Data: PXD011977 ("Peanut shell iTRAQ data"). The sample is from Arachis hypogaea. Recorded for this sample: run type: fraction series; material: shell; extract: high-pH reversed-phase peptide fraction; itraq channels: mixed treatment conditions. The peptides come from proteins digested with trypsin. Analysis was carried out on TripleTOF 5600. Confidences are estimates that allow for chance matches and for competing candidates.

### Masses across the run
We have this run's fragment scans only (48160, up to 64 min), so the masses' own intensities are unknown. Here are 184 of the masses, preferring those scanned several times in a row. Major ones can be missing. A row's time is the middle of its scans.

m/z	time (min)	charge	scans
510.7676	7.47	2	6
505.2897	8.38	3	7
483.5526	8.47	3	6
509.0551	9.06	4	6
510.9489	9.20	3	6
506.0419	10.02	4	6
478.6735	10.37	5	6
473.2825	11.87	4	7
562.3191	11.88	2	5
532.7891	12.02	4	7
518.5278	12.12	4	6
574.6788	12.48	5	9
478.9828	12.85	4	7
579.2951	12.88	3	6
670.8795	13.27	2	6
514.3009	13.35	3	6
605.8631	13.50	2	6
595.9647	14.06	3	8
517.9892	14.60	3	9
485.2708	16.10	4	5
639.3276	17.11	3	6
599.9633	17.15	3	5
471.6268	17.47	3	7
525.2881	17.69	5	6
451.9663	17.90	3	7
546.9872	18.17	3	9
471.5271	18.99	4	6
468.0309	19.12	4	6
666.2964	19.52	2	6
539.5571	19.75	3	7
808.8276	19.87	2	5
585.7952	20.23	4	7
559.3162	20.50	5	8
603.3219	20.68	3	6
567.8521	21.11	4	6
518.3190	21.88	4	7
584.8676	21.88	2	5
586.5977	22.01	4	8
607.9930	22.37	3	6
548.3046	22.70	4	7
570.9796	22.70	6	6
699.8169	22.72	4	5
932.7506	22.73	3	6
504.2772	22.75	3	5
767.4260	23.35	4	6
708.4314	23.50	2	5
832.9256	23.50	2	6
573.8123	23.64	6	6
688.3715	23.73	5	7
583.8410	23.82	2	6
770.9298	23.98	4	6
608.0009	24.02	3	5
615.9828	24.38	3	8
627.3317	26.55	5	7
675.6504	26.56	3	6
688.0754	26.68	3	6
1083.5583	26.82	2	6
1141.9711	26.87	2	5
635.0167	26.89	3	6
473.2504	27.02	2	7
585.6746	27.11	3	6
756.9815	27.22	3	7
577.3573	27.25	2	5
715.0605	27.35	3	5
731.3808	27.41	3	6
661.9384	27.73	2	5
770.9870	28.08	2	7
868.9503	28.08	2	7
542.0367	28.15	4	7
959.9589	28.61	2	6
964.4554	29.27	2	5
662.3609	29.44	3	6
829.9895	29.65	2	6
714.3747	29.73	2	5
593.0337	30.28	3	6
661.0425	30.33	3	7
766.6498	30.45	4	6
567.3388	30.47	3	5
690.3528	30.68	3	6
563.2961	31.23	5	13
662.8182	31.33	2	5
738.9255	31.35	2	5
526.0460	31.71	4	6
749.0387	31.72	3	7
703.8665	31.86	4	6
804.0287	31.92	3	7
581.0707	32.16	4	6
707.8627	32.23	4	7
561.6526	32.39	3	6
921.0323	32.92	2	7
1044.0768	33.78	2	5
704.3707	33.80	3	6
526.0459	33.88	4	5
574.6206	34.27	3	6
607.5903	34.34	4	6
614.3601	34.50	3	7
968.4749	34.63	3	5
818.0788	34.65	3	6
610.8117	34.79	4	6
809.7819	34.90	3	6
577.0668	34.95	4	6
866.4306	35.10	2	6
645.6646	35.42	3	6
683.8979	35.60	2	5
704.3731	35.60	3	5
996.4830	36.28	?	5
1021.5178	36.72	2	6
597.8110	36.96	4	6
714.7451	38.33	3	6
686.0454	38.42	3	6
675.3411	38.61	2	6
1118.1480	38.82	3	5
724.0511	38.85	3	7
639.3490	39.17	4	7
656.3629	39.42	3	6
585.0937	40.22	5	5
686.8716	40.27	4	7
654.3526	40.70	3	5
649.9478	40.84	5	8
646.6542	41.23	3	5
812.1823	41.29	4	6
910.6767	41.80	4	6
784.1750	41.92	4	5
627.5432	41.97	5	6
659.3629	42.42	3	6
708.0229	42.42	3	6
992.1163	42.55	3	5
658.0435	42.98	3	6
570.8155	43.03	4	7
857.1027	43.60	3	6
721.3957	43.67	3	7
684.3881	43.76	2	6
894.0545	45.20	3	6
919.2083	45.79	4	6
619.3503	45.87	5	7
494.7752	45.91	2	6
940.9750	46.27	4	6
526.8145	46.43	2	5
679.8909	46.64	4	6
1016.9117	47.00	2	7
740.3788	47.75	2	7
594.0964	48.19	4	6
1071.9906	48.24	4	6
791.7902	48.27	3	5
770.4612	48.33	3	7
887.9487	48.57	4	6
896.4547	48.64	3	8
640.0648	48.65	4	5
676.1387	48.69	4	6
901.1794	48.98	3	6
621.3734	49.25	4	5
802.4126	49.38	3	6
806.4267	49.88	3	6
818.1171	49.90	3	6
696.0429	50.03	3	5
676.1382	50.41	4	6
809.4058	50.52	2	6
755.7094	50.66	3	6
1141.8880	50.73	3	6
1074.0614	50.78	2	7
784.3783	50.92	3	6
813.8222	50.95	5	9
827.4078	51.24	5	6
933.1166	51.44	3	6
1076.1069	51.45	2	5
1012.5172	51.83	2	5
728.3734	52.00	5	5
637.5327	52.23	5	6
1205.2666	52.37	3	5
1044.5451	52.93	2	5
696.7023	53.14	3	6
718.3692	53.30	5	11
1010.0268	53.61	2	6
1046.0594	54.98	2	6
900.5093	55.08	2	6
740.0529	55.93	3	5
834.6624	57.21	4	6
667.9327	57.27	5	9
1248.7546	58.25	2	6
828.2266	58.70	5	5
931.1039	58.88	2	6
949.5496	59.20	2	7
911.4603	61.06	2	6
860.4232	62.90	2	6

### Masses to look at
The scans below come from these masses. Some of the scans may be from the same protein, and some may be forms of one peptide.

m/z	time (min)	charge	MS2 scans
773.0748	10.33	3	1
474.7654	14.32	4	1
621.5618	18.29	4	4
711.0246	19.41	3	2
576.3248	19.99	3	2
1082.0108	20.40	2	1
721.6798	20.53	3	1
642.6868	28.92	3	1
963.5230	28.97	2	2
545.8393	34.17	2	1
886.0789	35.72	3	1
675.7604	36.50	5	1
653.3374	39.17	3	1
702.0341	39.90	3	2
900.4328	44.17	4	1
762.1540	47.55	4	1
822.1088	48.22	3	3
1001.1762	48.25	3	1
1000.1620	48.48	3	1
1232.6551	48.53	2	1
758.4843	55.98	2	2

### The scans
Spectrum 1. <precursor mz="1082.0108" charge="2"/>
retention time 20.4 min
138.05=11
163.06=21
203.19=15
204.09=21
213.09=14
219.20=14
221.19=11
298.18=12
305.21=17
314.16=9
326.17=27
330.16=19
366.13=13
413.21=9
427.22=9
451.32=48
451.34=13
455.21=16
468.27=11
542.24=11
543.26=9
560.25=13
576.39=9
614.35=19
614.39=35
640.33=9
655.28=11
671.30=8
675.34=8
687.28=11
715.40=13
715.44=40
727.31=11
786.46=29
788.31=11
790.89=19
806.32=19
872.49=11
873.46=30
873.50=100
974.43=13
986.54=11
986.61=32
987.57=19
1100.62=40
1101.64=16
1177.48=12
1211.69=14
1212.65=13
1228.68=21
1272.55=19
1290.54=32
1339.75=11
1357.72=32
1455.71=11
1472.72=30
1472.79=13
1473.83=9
Likeliest peptide: ETIESMDEQNLSATYK[iTRAQ8plex] (0.99)
From: a variant or close relative of Bet v I/Major latex protein domain-containing protein (Ahy_B08g090263, A0A444XZU4)
Interpreted peaks: 451.32 y1 | 715.44 y3 | 786.46 y4 | 873.50 y5 | 1100.62 y7 | 1228.68 y8 | 1357.72 y9 | 560.25 b5 | 806.32 b7 | 1177.48 b10 | 1290.54 b11 | 1455.71 y10-NH3 | 213.09 b2-H2O | 326.17 b3-H2O | 455.21 b4-H2O | 542.24 b5-H2O | 788.31 b7-H2O | 1272.55 b11-H2O | 305.21 cleaved tag

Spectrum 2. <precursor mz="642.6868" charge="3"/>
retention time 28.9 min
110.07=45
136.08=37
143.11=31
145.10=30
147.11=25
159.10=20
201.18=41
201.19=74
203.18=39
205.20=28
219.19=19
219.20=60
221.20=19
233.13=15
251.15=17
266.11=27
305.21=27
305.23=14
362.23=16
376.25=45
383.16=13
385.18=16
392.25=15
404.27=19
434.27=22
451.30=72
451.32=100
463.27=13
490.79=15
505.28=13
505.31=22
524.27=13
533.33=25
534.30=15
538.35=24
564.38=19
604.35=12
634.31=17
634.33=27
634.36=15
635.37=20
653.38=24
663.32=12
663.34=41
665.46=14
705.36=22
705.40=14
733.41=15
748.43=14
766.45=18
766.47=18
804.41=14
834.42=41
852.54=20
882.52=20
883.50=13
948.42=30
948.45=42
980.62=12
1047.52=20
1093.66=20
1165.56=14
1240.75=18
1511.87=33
Likeliest peptide: [iTRAQ8plex]-AEEAENVILDSK[iTRAQ8plex] (0.99)
From: Uncharacterized protein (Ahy_A08g037763, A0A445BRQ3)
Interpreted peaks: 451.32 y1 | 538.35 y2 | 653.38 y3 | 766.47 y4 | 376.25 b1 | 634.33 b3 | 834.42 b5 | 948.45 b6 | 1047.52 b7 | 635.37 y3-H2O

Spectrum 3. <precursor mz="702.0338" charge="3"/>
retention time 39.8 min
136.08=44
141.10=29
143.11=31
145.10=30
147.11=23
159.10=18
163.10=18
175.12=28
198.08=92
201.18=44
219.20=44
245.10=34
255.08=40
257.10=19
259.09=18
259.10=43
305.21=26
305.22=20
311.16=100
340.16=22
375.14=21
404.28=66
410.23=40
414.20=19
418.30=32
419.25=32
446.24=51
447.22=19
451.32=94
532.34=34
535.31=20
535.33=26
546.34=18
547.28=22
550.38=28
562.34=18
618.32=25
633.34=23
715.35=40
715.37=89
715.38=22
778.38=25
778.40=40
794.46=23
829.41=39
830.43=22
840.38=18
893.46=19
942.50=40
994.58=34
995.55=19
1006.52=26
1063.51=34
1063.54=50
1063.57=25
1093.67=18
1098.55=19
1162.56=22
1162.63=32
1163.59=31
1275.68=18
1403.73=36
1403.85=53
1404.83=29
Likeliest peptide: [iTRAQ8plex]-VMQDIDGVLNPATPSSR (0.99)
From: SEC7 domain-containing protein (Ahy_B04g071711, A0A444ZLF4)
Interpreted peaks: 175.12 y1 | 446.24 y4 | 547.28 y5 | 618.32 y6 | 715.37 y7 | 829.41 y8 | 942.50 y9 | 404.28 b1 | 535.31 b2 | 778.40 b4 | 1006.52 b6 | 1063.54 b7 | 1162.63 b8 | 1275.68 b9 | 375.14 MQD internal

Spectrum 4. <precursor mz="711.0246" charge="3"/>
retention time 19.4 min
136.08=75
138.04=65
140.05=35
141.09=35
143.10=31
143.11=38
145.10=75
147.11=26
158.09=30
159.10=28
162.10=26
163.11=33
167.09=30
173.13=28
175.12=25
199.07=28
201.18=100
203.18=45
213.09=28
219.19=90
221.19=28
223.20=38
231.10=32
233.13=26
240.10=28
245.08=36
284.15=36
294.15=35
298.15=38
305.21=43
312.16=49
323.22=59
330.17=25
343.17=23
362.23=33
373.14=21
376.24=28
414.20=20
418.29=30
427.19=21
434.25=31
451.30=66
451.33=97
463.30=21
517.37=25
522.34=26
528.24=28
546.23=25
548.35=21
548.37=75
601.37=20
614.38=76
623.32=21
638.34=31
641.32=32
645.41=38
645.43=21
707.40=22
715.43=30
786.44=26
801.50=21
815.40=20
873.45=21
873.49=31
Likeliest peptide: ETVESIDEQNLSATYK[iTRAQ8plex] (0.65)
From: Bet v I/Major latex protein domain-containing protein (Ahy_B08g090263, A0A444XZU4), if the peptide is right
Interpreted peaks: 614.38 y2 | 715.43 y3 | 873.49 y5 | 330.17 b3 | 546.23 b5 | 213.09 b2-H2O | 312.16 b3-H2O | 528.24 b5-H2O | 641.32 b6-H2O | 136.08 imm. Y

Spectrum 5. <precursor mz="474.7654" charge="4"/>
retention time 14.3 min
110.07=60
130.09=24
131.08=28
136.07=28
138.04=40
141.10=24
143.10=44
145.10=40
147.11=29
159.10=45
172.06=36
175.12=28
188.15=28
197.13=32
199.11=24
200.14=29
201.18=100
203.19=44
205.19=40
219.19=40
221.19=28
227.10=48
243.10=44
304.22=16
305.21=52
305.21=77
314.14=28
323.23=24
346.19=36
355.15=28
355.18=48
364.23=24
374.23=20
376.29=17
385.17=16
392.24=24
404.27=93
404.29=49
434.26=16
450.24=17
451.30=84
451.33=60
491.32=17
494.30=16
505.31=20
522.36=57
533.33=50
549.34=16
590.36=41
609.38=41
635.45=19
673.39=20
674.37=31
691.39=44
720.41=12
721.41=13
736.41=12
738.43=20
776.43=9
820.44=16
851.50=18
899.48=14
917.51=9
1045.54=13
Likeliest peptide: [iTRAQ8plex]-VEGTPEQIESAK[iTRAQ8plex] (0.99)
From: K Homology domain-containing protein (Ahy_B06g085850, A0A444YVT5)
Interpreted peaks: 451.33 y1 | 522.36 y2 | 609.38 y3 | 738.43 y4 | 851.50 y5 | 404.27 b1 | 533.33 b2 | 691.39 b4 | 1045.54 b7 | 720.41 y4-H2O | 721.41 y4-NH3 | 673.39 b4-H2O | 899.48 b6-H2O | 376.29 a1 | 385.17 EGTP internal | 305.21 cleaved tag

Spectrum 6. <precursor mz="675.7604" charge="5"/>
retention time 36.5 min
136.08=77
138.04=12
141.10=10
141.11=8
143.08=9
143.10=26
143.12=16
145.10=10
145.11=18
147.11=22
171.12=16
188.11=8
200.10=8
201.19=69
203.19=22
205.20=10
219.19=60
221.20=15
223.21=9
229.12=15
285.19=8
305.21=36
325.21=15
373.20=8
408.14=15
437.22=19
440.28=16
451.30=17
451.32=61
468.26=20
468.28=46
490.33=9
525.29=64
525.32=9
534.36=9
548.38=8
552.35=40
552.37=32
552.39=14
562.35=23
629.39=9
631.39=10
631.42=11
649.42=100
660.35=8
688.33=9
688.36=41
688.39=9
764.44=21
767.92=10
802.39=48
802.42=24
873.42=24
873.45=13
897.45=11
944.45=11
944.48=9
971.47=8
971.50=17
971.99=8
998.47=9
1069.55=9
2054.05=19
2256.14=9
Likeliest peptide: [iTRAQ8plex]-YGYNAATGK[iTRAQ8plex]YEDLMAAGIIDPTK[iTRAQ8plex] (0.99)
From: RuBisCO large subunit-binding protein subunit beta (Ahy_A07g036958, A0A445CHG7)
Interpreted peaks: 451.32 y1 | 552.37 y2 | 649.42 y3 | 325.21 y3^2 | 764.44 y4 | 468.28 b1 | 525.29 b2 | 688.36 b3 | 802.42 b4 | 873.45 b5 | 944.48 b6 | 767.92 b9^2 | 971.50 b12^2 | 534.36 y2-H2O | 631.42 y3-H2O | 440.28 a1 | 143.08 AA internal | 200.10 AAG internal | 408.14 YED internal | 490.33 GK[iTRAQ8plex] internal | 136.08 imm. Y | 305.21 cleaved tag

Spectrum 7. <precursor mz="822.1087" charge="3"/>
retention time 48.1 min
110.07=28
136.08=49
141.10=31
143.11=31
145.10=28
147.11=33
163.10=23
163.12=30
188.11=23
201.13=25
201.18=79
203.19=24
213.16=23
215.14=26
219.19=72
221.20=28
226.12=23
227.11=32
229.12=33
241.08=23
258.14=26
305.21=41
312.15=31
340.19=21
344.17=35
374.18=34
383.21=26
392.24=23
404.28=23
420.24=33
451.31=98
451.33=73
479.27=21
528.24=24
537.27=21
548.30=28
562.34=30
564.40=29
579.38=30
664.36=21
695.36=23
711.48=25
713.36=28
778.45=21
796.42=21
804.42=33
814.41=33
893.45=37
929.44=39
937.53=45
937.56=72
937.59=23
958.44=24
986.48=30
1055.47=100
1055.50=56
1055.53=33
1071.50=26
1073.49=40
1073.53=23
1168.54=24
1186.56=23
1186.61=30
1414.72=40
Likeliest peptide: [iTRAQ8plex]-SSSFTDGSLVEIPEFLK[iTRAQ8plex] (0.99)
From: a variant or close relative of Uncharacterized protein (Ahy_A02g005616, A0A445E7R6)
Interpreted peaks: 451.31 y1 | 564.40 y2 | 711.48 y3 | 937.56 y5 | 392.24 b1 | 479.27 b2 | 713.36 b4 | 814.41 b5 | 929.44 b6 | 986.48 b7 | 1073.49 b8 | 1186.61 b9 | 1414.72 b11 | 548.30 b3-H2O | 695.36 b4-H2O | 796.42 b5-H2O | 1055.50 b8-H2O | 305.21 cleaved tag

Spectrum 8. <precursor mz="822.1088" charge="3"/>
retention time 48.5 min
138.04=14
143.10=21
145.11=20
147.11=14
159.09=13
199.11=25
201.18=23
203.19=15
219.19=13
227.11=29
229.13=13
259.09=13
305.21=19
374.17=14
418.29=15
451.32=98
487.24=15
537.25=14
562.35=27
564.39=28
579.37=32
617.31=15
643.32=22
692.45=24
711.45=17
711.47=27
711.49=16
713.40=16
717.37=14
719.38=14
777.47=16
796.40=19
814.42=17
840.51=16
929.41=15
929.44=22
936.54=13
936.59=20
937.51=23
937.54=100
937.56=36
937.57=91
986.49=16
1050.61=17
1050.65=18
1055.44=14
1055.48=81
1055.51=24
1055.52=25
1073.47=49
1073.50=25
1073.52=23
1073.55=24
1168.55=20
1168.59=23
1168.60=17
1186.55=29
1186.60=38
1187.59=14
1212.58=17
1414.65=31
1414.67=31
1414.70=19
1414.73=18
Same precursor as scan 7 and at about the same time. Shared peaks include scan 7's b7, b8, b9, b11, y1, y2, y3 and y5.
Likeliest peptide: [iTRAQ8plex]-SSSFTDGSLVEIPEFLK[iTRAQ8plex] (0.99)
From: a variant or close relative of Uncharacterized protein (Ahy_A02g005616, A0A445E7R6)
Interpreted peaks: 451.32 y1 | 564.39 y2 | 711.47 y3 | 840.51 y4 | 937.56 y5 | 1050.65 y6 | 814.42 b5 | 929.44 b6 | 986.49 b7 | 1073.50 b8 | 1186.60 b9 | 1414.70 b11 | 796.40 b5-H2O | 1055.48 b8-H2O | 1168.59 b9-H2O | 305.21 cleaved tag

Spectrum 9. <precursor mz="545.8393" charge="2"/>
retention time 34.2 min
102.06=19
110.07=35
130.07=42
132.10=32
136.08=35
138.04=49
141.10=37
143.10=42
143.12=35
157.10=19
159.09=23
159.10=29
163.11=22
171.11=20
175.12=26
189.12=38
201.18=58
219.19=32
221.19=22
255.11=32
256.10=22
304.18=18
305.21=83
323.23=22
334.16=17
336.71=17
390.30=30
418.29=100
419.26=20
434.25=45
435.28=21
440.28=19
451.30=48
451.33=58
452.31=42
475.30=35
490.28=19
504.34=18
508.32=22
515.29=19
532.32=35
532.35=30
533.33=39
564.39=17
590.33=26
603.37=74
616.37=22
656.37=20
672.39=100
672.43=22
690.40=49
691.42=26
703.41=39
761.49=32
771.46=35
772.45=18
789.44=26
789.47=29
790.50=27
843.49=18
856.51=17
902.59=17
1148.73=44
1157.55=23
Likeliest peptide: [iTRAQ8plex]-INASVIGI (0.99)
From: DNA polymerase alpha subunit B (Ahy_B10g101636, A0A444X037)
Interpreted peaks: 132.10 y1 | 189.12 y2 | 418.29 b1 | 532.35 b2 | 603.37 b3 | 690.40 b4 | 789.47 b5 | 656.37 y7-NH3 | 672.39 b4-H2O | 771.46 b5-H2O | 772.45 b5-NH3 | 390.30 a1 | 504.34 a2 | 305.21 cleaved tag

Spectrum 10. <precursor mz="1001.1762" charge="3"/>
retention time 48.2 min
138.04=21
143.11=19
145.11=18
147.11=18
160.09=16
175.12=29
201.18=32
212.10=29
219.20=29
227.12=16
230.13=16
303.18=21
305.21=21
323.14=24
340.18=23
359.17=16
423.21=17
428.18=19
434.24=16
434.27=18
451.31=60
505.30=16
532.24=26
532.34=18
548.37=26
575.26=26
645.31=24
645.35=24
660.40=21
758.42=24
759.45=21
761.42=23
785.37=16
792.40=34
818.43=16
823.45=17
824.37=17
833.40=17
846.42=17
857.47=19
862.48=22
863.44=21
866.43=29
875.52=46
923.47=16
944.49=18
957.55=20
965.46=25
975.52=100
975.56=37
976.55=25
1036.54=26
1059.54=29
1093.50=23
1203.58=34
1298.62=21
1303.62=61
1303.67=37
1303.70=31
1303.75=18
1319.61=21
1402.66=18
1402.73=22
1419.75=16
Likeliest peptide: [iTRAQ8plex]-EAANATLPNFSFLDSGDSVIINDQR picked at isotope +3 (0.25)
From: SEC7 domain-containing protein (Ahy_B04g071711, A0A444ZLF4), if the peptide is right
Interpreted peaks: 303.18 y2 | 532.24 y4 | 758.42 y6 | 857.47 y7 | 1059.54 y9 | 1203.58 y11 | 833.40 y15^2 | 761.42 b5 | 975.56 b7 | 957.55 b7-H2O | 1402.73 b11-H2O | 305.21 cleaved tag

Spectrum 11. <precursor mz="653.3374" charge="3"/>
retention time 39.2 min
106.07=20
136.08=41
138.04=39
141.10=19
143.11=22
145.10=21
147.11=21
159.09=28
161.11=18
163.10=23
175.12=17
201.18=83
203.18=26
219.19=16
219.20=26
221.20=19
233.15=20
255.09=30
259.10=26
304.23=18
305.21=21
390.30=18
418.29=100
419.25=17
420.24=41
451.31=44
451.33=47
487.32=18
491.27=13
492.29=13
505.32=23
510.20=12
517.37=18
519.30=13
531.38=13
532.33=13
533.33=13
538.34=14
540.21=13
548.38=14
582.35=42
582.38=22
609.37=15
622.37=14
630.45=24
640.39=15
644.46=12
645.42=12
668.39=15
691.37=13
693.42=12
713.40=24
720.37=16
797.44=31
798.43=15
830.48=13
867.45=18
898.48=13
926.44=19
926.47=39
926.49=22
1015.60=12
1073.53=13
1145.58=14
Likeliest peptide: [iTRAQ8plex]-ISYEEFATMMK[iTRAQ8plex] (0.99)
From: non-specific serine/threonine protein kinase (Ahy_B06g080239, A0A444YHJ7)
Interpreted peaks: 451.31 y1 | 582.35 y2 | 713.40 y3 | 418.29 b1 | 505.32 b2 | 668.39 b3 | 797.44 b4 | 926.47 b5 | 1073.53 b6 | 867.45 y5-H2O | 487.32 b2-H2O | 390.30 a1 | 640.39 a3 | 898.48 a5 | 136.08 imm. Y | 305.21 cleaved tag

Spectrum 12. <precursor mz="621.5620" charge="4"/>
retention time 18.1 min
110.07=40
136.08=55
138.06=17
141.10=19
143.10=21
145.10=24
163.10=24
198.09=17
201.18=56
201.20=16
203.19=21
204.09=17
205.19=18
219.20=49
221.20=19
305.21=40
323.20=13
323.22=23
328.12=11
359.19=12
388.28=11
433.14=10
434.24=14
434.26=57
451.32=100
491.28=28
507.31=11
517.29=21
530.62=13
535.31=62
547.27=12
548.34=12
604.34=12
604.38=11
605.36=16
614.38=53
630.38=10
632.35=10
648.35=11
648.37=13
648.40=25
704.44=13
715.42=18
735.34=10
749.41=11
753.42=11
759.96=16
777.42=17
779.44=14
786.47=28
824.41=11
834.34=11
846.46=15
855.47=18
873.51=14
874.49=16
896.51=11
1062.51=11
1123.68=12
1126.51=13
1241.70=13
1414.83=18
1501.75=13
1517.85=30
Against scan 1, the neutral mass is about 320.21 Da heavier. Shared peaks include scan 1's y1, y4 and y5. Shifted by that mass: that scan's b7 to 1126.51.
Likeliest peptide: [iTRAQ8plex]-ETIESM[Oxidation]DEQNLSATYK[iTRAQ8plex] (0.99)
From: a variant or close relative of Bet v I/Major latex protein domain-containing protein (Ahy_B08g090263, A0A444XZU4)
Interpreted peaks: 451.32 y1 | 614.38 y2 | 715.42 y3 | 786.47 y4 | 873.51 y5 | 434.26 b1 | 535.31 b2 | 648.40 b3 | 777.42 b4 | 1126.51 b7 | 517.29 b2-H2O | 630.38 b3-H2O | 846.46 b5-H2O | 507.31 a2 | 305.21 cleaved tag

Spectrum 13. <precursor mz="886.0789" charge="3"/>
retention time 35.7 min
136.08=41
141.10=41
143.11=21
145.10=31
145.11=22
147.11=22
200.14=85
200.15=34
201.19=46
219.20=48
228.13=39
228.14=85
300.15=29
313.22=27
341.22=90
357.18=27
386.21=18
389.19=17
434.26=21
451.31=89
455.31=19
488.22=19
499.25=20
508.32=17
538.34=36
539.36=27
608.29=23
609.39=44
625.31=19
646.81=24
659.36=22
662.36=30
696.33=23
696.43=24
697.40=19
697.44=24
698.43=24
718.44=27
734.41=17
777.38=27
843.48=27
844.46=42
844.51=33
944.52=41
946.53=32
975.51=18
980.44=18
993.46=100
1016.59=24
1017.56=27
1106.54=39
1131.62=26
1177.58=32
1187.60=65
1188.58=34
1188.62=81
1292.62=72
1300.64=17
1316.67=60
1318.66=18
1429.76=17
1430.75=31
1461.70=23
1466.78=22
Likeliest peptide: [iTRAQ8plex]-EVEDSELADVAAVSAGNNYEVGN (0.80)
From: RuBisCO large subunit-binding protein subunit beta (Ahy_A07g036958, A0A445CHG7), if the peptide is right
Interpreted peaks: 434.26 b1 | 662.36 b3 | 777.38 b4 | 993.46 b6 | 1106.54 b7 | 1177.58 b8 | 1292.62 b9

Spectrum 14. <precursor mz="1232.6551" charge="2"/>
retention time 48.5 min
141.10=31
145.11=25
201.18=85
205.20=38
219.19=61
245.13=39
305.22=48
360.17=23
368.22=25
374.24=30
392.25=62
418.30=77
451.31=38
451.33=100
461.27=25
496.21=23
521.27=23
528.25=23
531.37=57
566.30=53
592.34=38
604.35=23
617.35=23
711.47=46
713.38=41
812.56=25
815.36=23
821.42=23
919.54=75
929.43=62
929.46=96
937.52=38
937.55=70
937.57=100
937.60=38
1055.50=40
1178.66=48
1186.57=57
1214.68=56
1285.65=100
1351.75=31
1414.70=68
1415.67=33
The same neutral mass as scan 7, at another charge and at about the same time. Recurring here: scan 7's b4, b6, b11, y3 and y5.
Likeliest peptide: [iTRAQ8plex]-SSSFTDGSLVEIPEFLK[iTRAQ8plex] (0.99)
From: a variant or close relative of Uncharacterized protein (Ahy_A02g005616, A0A445E7R6)
Interpreted peaks: 711.47 y3 | 937.57 y5 | 392.25 b1 | 566.30 b3 | 713.38 b4 | 929.46 b6 | 1186.57 b9 | 1285.65 b10 | 1414.70 b11 | 919.54 y5-H2O | 461.27 b2-H2O | 1055.50 b8-H2O

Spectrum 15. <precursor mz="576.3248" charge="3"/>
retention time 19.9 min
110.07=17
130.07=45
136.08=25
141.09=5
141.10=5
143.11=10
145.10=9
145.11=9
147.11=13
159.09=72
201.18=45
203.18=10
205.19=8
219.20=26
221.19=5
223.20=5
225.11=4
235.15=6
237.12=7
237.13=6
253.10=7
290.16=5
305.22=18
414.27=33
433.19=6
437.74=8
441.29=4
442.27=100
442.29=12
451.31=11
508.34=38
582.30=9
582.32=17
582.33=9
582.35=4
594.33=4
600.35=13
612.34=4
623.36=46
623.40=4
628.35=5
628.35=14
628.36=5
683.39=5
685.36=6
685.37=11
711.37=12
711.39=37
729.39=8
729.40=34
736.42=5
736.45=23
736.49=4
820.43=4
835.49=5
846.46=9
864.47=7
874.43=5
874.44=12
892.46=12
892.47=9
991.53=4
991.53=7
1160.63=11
Likeliest peptide: [iTRAQ8plex]-HWTYVIDGK[iTRAQ8plex] (0.99)
From: Bet v I/Major latex protein domain-containing protein (Ahy_B08g090263, A0A444XZU4)
Interpreted peaks: 451.31 y1 | 508.34 y2 | 623.36 y3 | 736.45 y4 | 442.27 b1 | 628.35 b2 | 729.40 b3 | 892.46 b4 | 991.53 b5 | 711.39 b3-H2O | 874.44 b4-H2O | 414.27 a1 | 600.35 a2 | 110.07 imm. H | 136.08 imm. Y | 159.09 imm. W

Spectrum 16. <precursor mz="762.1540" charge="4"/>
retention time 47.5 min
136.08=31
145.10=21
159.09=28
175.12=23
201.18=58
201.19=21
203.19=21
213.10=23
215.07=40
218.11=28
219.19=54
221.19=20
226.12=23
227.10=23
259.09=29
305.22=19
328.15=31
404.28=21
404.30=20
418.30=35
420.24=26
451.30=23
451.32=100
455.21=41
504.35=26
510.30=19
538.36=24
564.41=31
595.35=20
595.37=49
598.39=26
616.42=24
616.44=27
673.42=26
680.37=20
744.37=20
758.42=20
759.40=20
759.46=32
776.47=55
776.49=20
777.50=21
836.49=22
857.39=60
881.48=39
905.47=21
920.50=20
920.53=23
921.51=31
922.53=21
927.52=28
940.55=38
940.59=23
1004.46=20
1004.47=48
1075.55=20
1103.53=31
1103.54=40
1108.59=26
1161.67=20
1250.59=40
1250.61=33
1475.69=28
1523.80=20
Likeliest peptide: [iTRAQ8plex]-DANHDFVFPQPELDINLPDLK[iTRAQ8plex] (0.90)
From: DNA polymerase alpha subunit B (Ahy_B10g101636, A0A444X037)
Interpreted peaks: 451.32 y1 | 564.41 y2 | 776.47 y4 | 420.24 b1 | 857.39 b5 | 1004.47 b6 | 1103.54 b7 | 1250.61 b8 | 759.46 y4-NH3 | 1075.55 a7 | 455.21 PELD internal

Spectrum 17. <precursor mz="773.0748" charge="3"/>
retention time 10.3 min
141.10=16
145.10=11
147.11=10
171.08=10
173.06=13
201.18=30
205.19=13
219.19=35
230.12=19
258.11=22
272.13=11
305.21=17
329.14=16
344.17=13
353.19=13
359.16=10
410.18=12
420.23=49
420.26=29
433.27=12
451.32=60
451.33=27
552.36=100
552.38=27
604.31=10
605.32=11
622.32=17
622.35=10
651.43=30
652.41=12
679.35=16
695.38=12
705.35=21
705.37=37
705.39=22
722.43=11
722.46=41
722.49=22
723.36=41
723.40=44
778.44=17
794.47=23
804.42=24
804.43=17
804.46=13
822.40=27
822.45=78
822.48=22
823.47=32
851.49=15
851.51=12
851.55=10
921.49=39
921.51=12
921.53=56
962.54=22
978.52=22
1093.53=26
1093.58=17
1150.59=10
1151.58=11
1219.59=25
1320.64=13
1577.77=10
Likeliest peptide: [iTRAQ8plex]-DTTTVVGDGSTQEAVTK[iTRAQ8plex] (0.99)
From: a variant or close relative of RuBisCO large subunit-binding protein subunit beta (Ahy_A07g036958, A0A445CHG7)
Interpreted peaks: 451.32 y1 | 552.36 y2 | 651.43 y3 | 722.46 y4 | 851.51 y5 | 420.23 b1 | 622.32 b3 | 723.36 b4 | 822.45 b5 | 921.53 b6 | 978.52 b7 | 1093.58 b8 | 1150.59 b9 | 962.54 y6-NH3 | 604.31 b3-H2O | 705.37 b4-H2O | 804.43 b5-H2O | 1219.59 b10-H2O | 1320.64 b11-H2O | 1577.77 b13-H2O | 329.14 QEA internal | 359.16 TQE internal | 305.21 cleaved tag

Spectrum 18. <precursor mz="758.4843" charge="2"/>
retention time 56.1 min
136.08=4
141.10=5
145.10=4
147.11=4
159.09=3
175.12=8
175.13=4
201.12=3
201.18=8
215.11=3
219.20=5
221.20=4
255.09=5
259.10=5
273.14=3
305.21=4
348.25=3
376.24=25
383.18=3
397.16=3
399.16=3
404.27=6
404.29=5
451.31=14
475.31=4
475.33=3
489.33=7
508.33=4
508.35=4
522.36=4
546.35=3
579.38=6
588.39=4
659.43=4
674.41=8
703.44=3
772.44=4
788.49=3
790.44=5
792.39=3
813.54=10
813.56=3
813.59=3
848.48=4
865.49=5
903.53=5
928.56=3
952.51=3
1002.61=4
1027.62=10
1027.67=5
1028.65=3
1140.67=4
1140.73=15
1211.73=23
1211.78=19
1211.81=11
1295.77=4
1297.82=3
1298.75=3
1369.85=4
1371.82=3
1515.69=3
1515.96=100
Likeliest peptide: [iTRAQ8plex]-AIVDSIVILIR (0.90)
From: Coatomer subunit gamma (Ahy_A03g016545, A0A445E3K4)
Interpreted peaks: 175.12 y1 | 813.56 y7 | 1027.67 y9 | 1140.73 y10 | 489.33 b2 | 588.39 b3 | 903.53 b6 | 1002.61 b7 | 772.44 b5-H2O | 348.25 a1 | 305.21 cleaved tag

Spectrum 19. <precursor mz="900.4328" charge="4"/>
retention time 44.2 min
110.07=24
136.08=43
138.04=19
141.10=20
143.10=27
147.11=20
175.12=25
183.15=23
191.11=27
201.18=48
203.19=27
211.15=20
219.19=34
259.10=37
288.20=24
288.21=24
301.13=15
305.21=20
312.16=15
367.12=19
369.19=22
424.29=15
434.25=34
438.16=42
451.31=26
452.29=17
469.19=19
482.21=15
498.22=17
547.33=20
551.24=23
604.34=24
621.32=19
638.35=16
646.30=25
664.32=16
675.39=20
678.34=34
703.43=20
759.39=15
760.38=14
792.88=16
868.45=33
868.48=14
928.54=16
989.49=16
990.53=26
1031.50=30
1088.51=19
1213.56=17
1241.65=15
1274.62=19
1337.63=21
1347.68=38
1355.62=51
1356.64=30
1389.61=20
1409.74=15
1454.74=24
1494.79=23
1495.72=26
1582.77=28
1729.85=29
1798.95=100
Likeliest peptide: [iTRAQ8plex]-C[Carbamidomethyl]SANSHRVSPYHSQDPFLNLHPEVSM[Oxidation]LR (0.30)
From: Uncharacterized protein (Ahy_A02g005616, A0A445E7R6), if the peptide is right
Interpreted peaks: 175.12 y1 | 288.20 y2 | 1582.77 b25^2 | 1454.74 y12-NH3 | 110.07 imm. H | 136.08 imm. Y

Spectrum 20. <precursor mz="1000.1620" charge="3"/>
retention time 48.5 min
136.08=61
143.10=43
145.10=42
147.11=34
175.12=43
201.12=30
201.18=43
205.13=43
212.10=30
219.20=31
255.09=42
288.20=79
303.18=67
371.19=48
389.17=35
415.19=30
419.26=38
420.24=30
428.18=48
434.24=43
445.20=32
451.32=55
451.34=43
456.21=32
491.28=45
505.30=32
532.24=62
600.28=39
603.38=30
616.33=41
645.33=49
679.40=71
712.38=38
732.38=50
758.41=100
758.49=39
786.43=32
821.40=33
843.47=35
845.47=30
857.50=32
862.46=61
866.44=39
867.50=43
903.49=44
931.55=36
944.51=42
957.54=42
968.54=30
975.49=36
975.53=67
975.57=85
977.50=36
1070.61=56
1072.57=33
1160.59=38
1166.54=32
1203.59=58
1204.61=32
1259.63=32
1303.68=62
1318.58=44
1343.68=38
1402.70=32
Likeliest peptide: [iTRAQ8plex]-EAANATLPNFSFLDSGDSVIINDQR (0.99)
From: SEC7 domain-containing protein (Ahy_B04g071711, A0A444ZLF4)
Interpreted peaks: 175.12 y1 | 303.18 y2 | 532.24 y4 | 645.33 y5 | 758.41 y6 | 857.50 y7 | 944.51 y8 | 1203.59 y11 | 505.30 b2 | 862.46 b6 | 975.53 b7 | 1072.57 b8 | 420.24 y7-H2O^2 | 957.54 b7-H2O | 1402.70 b11-H2O

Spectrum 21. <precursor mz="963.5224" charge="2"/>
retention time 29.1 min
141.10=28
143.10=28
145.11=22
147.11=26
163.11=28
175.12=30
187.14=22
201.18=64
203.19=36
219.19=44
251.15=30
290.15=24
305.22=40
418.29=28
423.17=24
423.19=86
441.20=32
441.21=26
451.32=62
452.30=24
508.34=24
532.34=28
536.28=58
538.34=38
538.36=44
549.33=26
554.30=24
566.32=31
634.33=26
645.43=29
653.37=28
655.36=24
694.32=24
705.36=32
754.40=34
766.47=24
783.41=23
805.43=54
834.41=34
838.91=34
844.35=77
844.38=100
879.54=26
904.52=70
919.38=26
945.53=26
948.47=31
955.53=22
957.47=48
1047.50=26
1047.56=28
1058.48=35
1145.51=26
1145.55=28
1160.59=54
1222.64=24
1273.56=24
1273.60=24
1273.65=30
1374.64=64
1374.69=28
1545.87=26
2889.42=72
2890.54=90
The same neutral mass as scan 2, at another charge and at about the same time. The peaks in common include that scan's b3, b5, b6, y1, y2, y3 and y4.
Likeliest peptide: [iTRAQ8plex]-AEEAENVILDSK[iTRAQ8plex] (0.99)
From: Uncharacterized protein (Ahy_A08g037763, A0A445BRQ3)
Interpreted peaks: 451.32 y1 | 538.36 y2 | 653.37 y3 | 766.47 y4 | 879.54 y5 | 634.33 b3 | 705.36 b4 | 834.41 b5 | 948.47 b6 | 1160.59 b8

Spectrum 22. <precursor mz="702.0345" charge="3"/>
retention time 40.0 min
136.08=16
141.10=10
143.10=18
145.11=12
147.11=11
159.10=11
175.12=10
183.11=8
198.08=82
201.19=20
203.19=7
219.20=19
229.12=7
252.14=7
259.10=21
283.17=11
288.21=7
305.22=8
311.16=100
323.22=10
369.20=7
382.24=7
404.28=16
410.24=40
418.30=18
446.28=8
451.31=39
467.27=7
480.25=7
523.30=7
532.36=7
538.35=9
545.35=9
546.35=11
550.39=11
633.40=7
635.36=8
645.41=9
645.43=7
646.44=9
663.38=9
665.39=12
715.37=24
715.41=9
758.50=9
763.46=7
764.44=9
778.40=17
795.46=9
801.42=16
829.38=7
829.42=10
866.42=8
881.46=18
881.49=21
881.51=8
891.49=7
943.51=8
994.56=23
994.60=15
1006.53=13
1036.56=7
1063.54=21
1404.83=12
Same precursor as scan 3 and at about the same time. Shared peaks include that scan's b1, b4, b6, b7, y1, y7 and y8.
Likeliest peptide: [iTRAQ8plex]-VMQDIDGVLNPATPSSR (0.90)
From: SEC7 domain-containing protein (Ahy_B04g071711, A0A444ZLF4)
Interpreted peaks: 175.12 y1 | 715.37 y7 | 829.42 y8 | 404.28 b1 | 663.38 b3 | 778.40 b4 | 891.49 b5 | 1006.53 b6 | 1063.54 b7

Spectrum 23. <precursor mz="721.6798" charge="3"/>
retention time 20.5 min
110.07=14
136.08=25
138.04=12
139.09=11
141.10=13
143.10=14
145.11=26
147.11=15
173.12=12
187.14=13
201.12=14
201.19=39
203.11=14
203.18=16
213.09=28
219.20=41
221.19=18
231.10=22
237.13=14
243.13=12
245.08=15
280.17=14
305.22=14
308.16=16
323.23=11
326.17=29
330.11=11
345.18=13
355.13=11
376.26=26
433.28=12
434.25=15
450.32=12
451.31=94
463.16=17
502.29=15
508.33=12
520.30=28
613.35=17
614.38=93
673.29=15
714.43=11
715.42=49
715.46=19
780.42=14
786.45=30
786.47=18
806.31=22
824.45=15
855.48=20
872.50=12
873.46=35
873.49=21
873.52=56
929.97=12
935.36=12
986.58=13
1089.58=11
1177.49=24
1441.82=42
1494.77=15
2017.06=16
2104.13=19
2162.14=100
The same neutral mass as scan 1, at another charge and at about the same time. Recurring here: that scan's b7, b10, y1, y4 and y5.
Likeliest peptide: ETIESMDEQNLSATYK[iTRAQ8plex] (0.99)
From: a variant or close relative of Bet v I/Major latex protein domain-containing protein (Ahy_B08g090263, A0A444XZU4)
Interpreted peaks: 451.31 y1 | 614.38 y2 | 715.42 y3 | 786.47 y4 | 873.49 y5 | 986.58 y6 | 231.10 b2 | 806.31 b7 | 935.36 b8 | 1177.49 b10 | 855.48 y5-H2O | 213.09 b2-H2O | 326.17 b3-H2O | 673.29 b6-H2O | 136.08 imm. Y

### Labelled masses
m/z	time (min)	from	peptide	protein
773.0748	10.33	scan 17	[iTRAQ8plex]-DTTTVVGDGSTQEAVTK[iTRAQ8plex]	a variant or close relative of RuBisCO large subunit-binding protein subunit beta (A0A445CHG7)
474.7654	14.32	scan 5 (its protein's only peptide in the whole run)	[iTRAQ8plex]-VEGTPEQIESAK[iTRAQ8plex]	K Homology domain-containing protein (A0A444YVT5) (rests on one peptide)
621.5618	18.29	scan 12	[iTRAQ8plex]-ETIESM[Oxidation]DEQNLSATYK[iTRAQ8plex]	a variant or close relative of Bet v I/Major latex protein domain-containing protein (A0A444XZU4)
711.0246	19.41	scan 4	ETVESIDEQNLSATYK[iTRAQ8plex] (uncertain)	Bet v I/Major latex protein domain-containing protein (A0A444XZU4), if the peptide is right
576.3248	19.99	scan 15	[iTRAQ8plex]-HWTYVIDGK[iTRAQ8plex]	Bet v I/Major latex protein domain-containing protein (A0A444XZU4)
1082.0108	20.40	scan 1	ETIESMDEQNLSATYK[iTRAQ8plex]	a variant or close relative of Bet v I/Major latex protein domain-containing protein (A0A444XZU4)
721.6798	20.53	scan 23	ETIESMDEQNLSATYK[iTRAQ8plex]	a variant or close relative of Bet v I/Major latex protein domain-containing protein (A0A444XZU4)
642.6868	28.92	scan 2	[iTRAQ8plex]-AEEAENVILDSK[iTRAQ8plex]	Uncharacterized protein (A0A445BRQ3)
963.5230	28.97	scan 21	[iTRAQ8plex]-AEEAENVILDSK[iTRAQ8plex]	Uncharacterized protein (A0A445BRQ3)
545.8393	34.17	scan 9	[iTRAQ8plex]-INASVIGI	DNA polymerase alpha subunit B (A0A444X037)
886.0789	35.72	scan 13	[iTRAQ8plex]-EVEDSELADVAAVSAGNNYEVGN (uncertain)	RuBisCO large subunit-binding protein subunit beta (A0A445CHG7), if the peptide is right
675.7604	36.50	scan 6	[iTRAQ8plex]-YGYNAATGK[iTRAQ8plex]YEDLMAAGIIDPTK[iTRAQ8plex]	RuBisCO large subunit-binding protein subunit beta (A0A445CHG7)
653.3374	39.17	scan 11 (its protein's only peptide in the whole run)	[iTRAQ8plex]-ISYEEFATMMK[iTRAQ8plex]	non-specific serine/threonine protein kinase (A0A444YHJ7) (rests on one peptide)
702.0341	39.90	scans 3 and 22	[iTRAQ8plex]-VMQDIDGVLNPATPSSR	SEC7 domain-containing protein (A0A444ZLF4)
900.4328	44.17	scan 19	[iTRAQ8plex]-C[Carbamidomethyl]SANSHRVSPYHSQDPFLNLHPEVSM[Oxidation]LR (only a guess)	Uncharacterized protein (A0A445E7R6), if the peptide is right
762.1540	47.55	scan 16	[iTRAQ8plex]-DANHDFVFPQPELDINLPDLK[iTRAQ8plex]	DNA polymerase alpha subunit B (A0A444X037)
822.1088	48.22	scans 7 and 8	[iTRAQ8plex]-SSSFTDGSLVEIPEFLK[iTRAQ8plex]	a variant or close relative of Uncharacterized protein (A0A445E7R6)
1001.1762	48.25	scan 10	[iTRAQ8plex]-EAANATLPNFSFLDSGDSVIINDQR picked at isotope +3 (only a guess)	SEC7 domain-containing protein (A0A444ZLF4), if the peptide is right
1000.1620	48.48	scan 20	[iTRAQ8plex]-EAANATLPNFSFLDSGDSVIINDQR	SEC7 domain-containing protein (A0A444ZLF4)
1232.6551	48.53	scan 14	[iTRAQ8plex]-SSSFTDGSLVEIPEFLK[iTRAQ8plex]	a variant or close relative of Uncharacterized protein (A0A445E7R6)
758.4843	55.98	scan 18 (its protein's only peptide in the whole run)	[iTRAQ8plex]-AIVDSIVILIR	Coatomer subunit gamma (A0A445E3K4) (rests on one peptide)

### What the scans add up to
- Scans 1, 12, 15 and 23: 2 peptides of Bet v I/Major latex protein domain-containing protein (Ahy_B08g090263, A0A444XZU4) or of its close relatives. Scan 4 may belong here too.
- Scans 3, 20 and 22: 2 peptides of SEC7 domain-containing protein (Ahy_B04g071711, A0A444ZLF4). These scans cover residues 261-277 and 1521-1545 of its 1793 residues. Scan 10 may belong here too.
- Scans 6 and 17: 2 peptides of RuBisCO large subunit-binding protein subunit beta (Ahy_A07g036958, A0A445CHG7) or of its close relatives. Scan 13 may belong here too.
- Scans 9 and 16: 2 peptides of DNA polymerase alpha subunit B (Ahy_B10g101636, A0A444X037). These scans cover residues 446-466 and 611-618 of its 618 residues.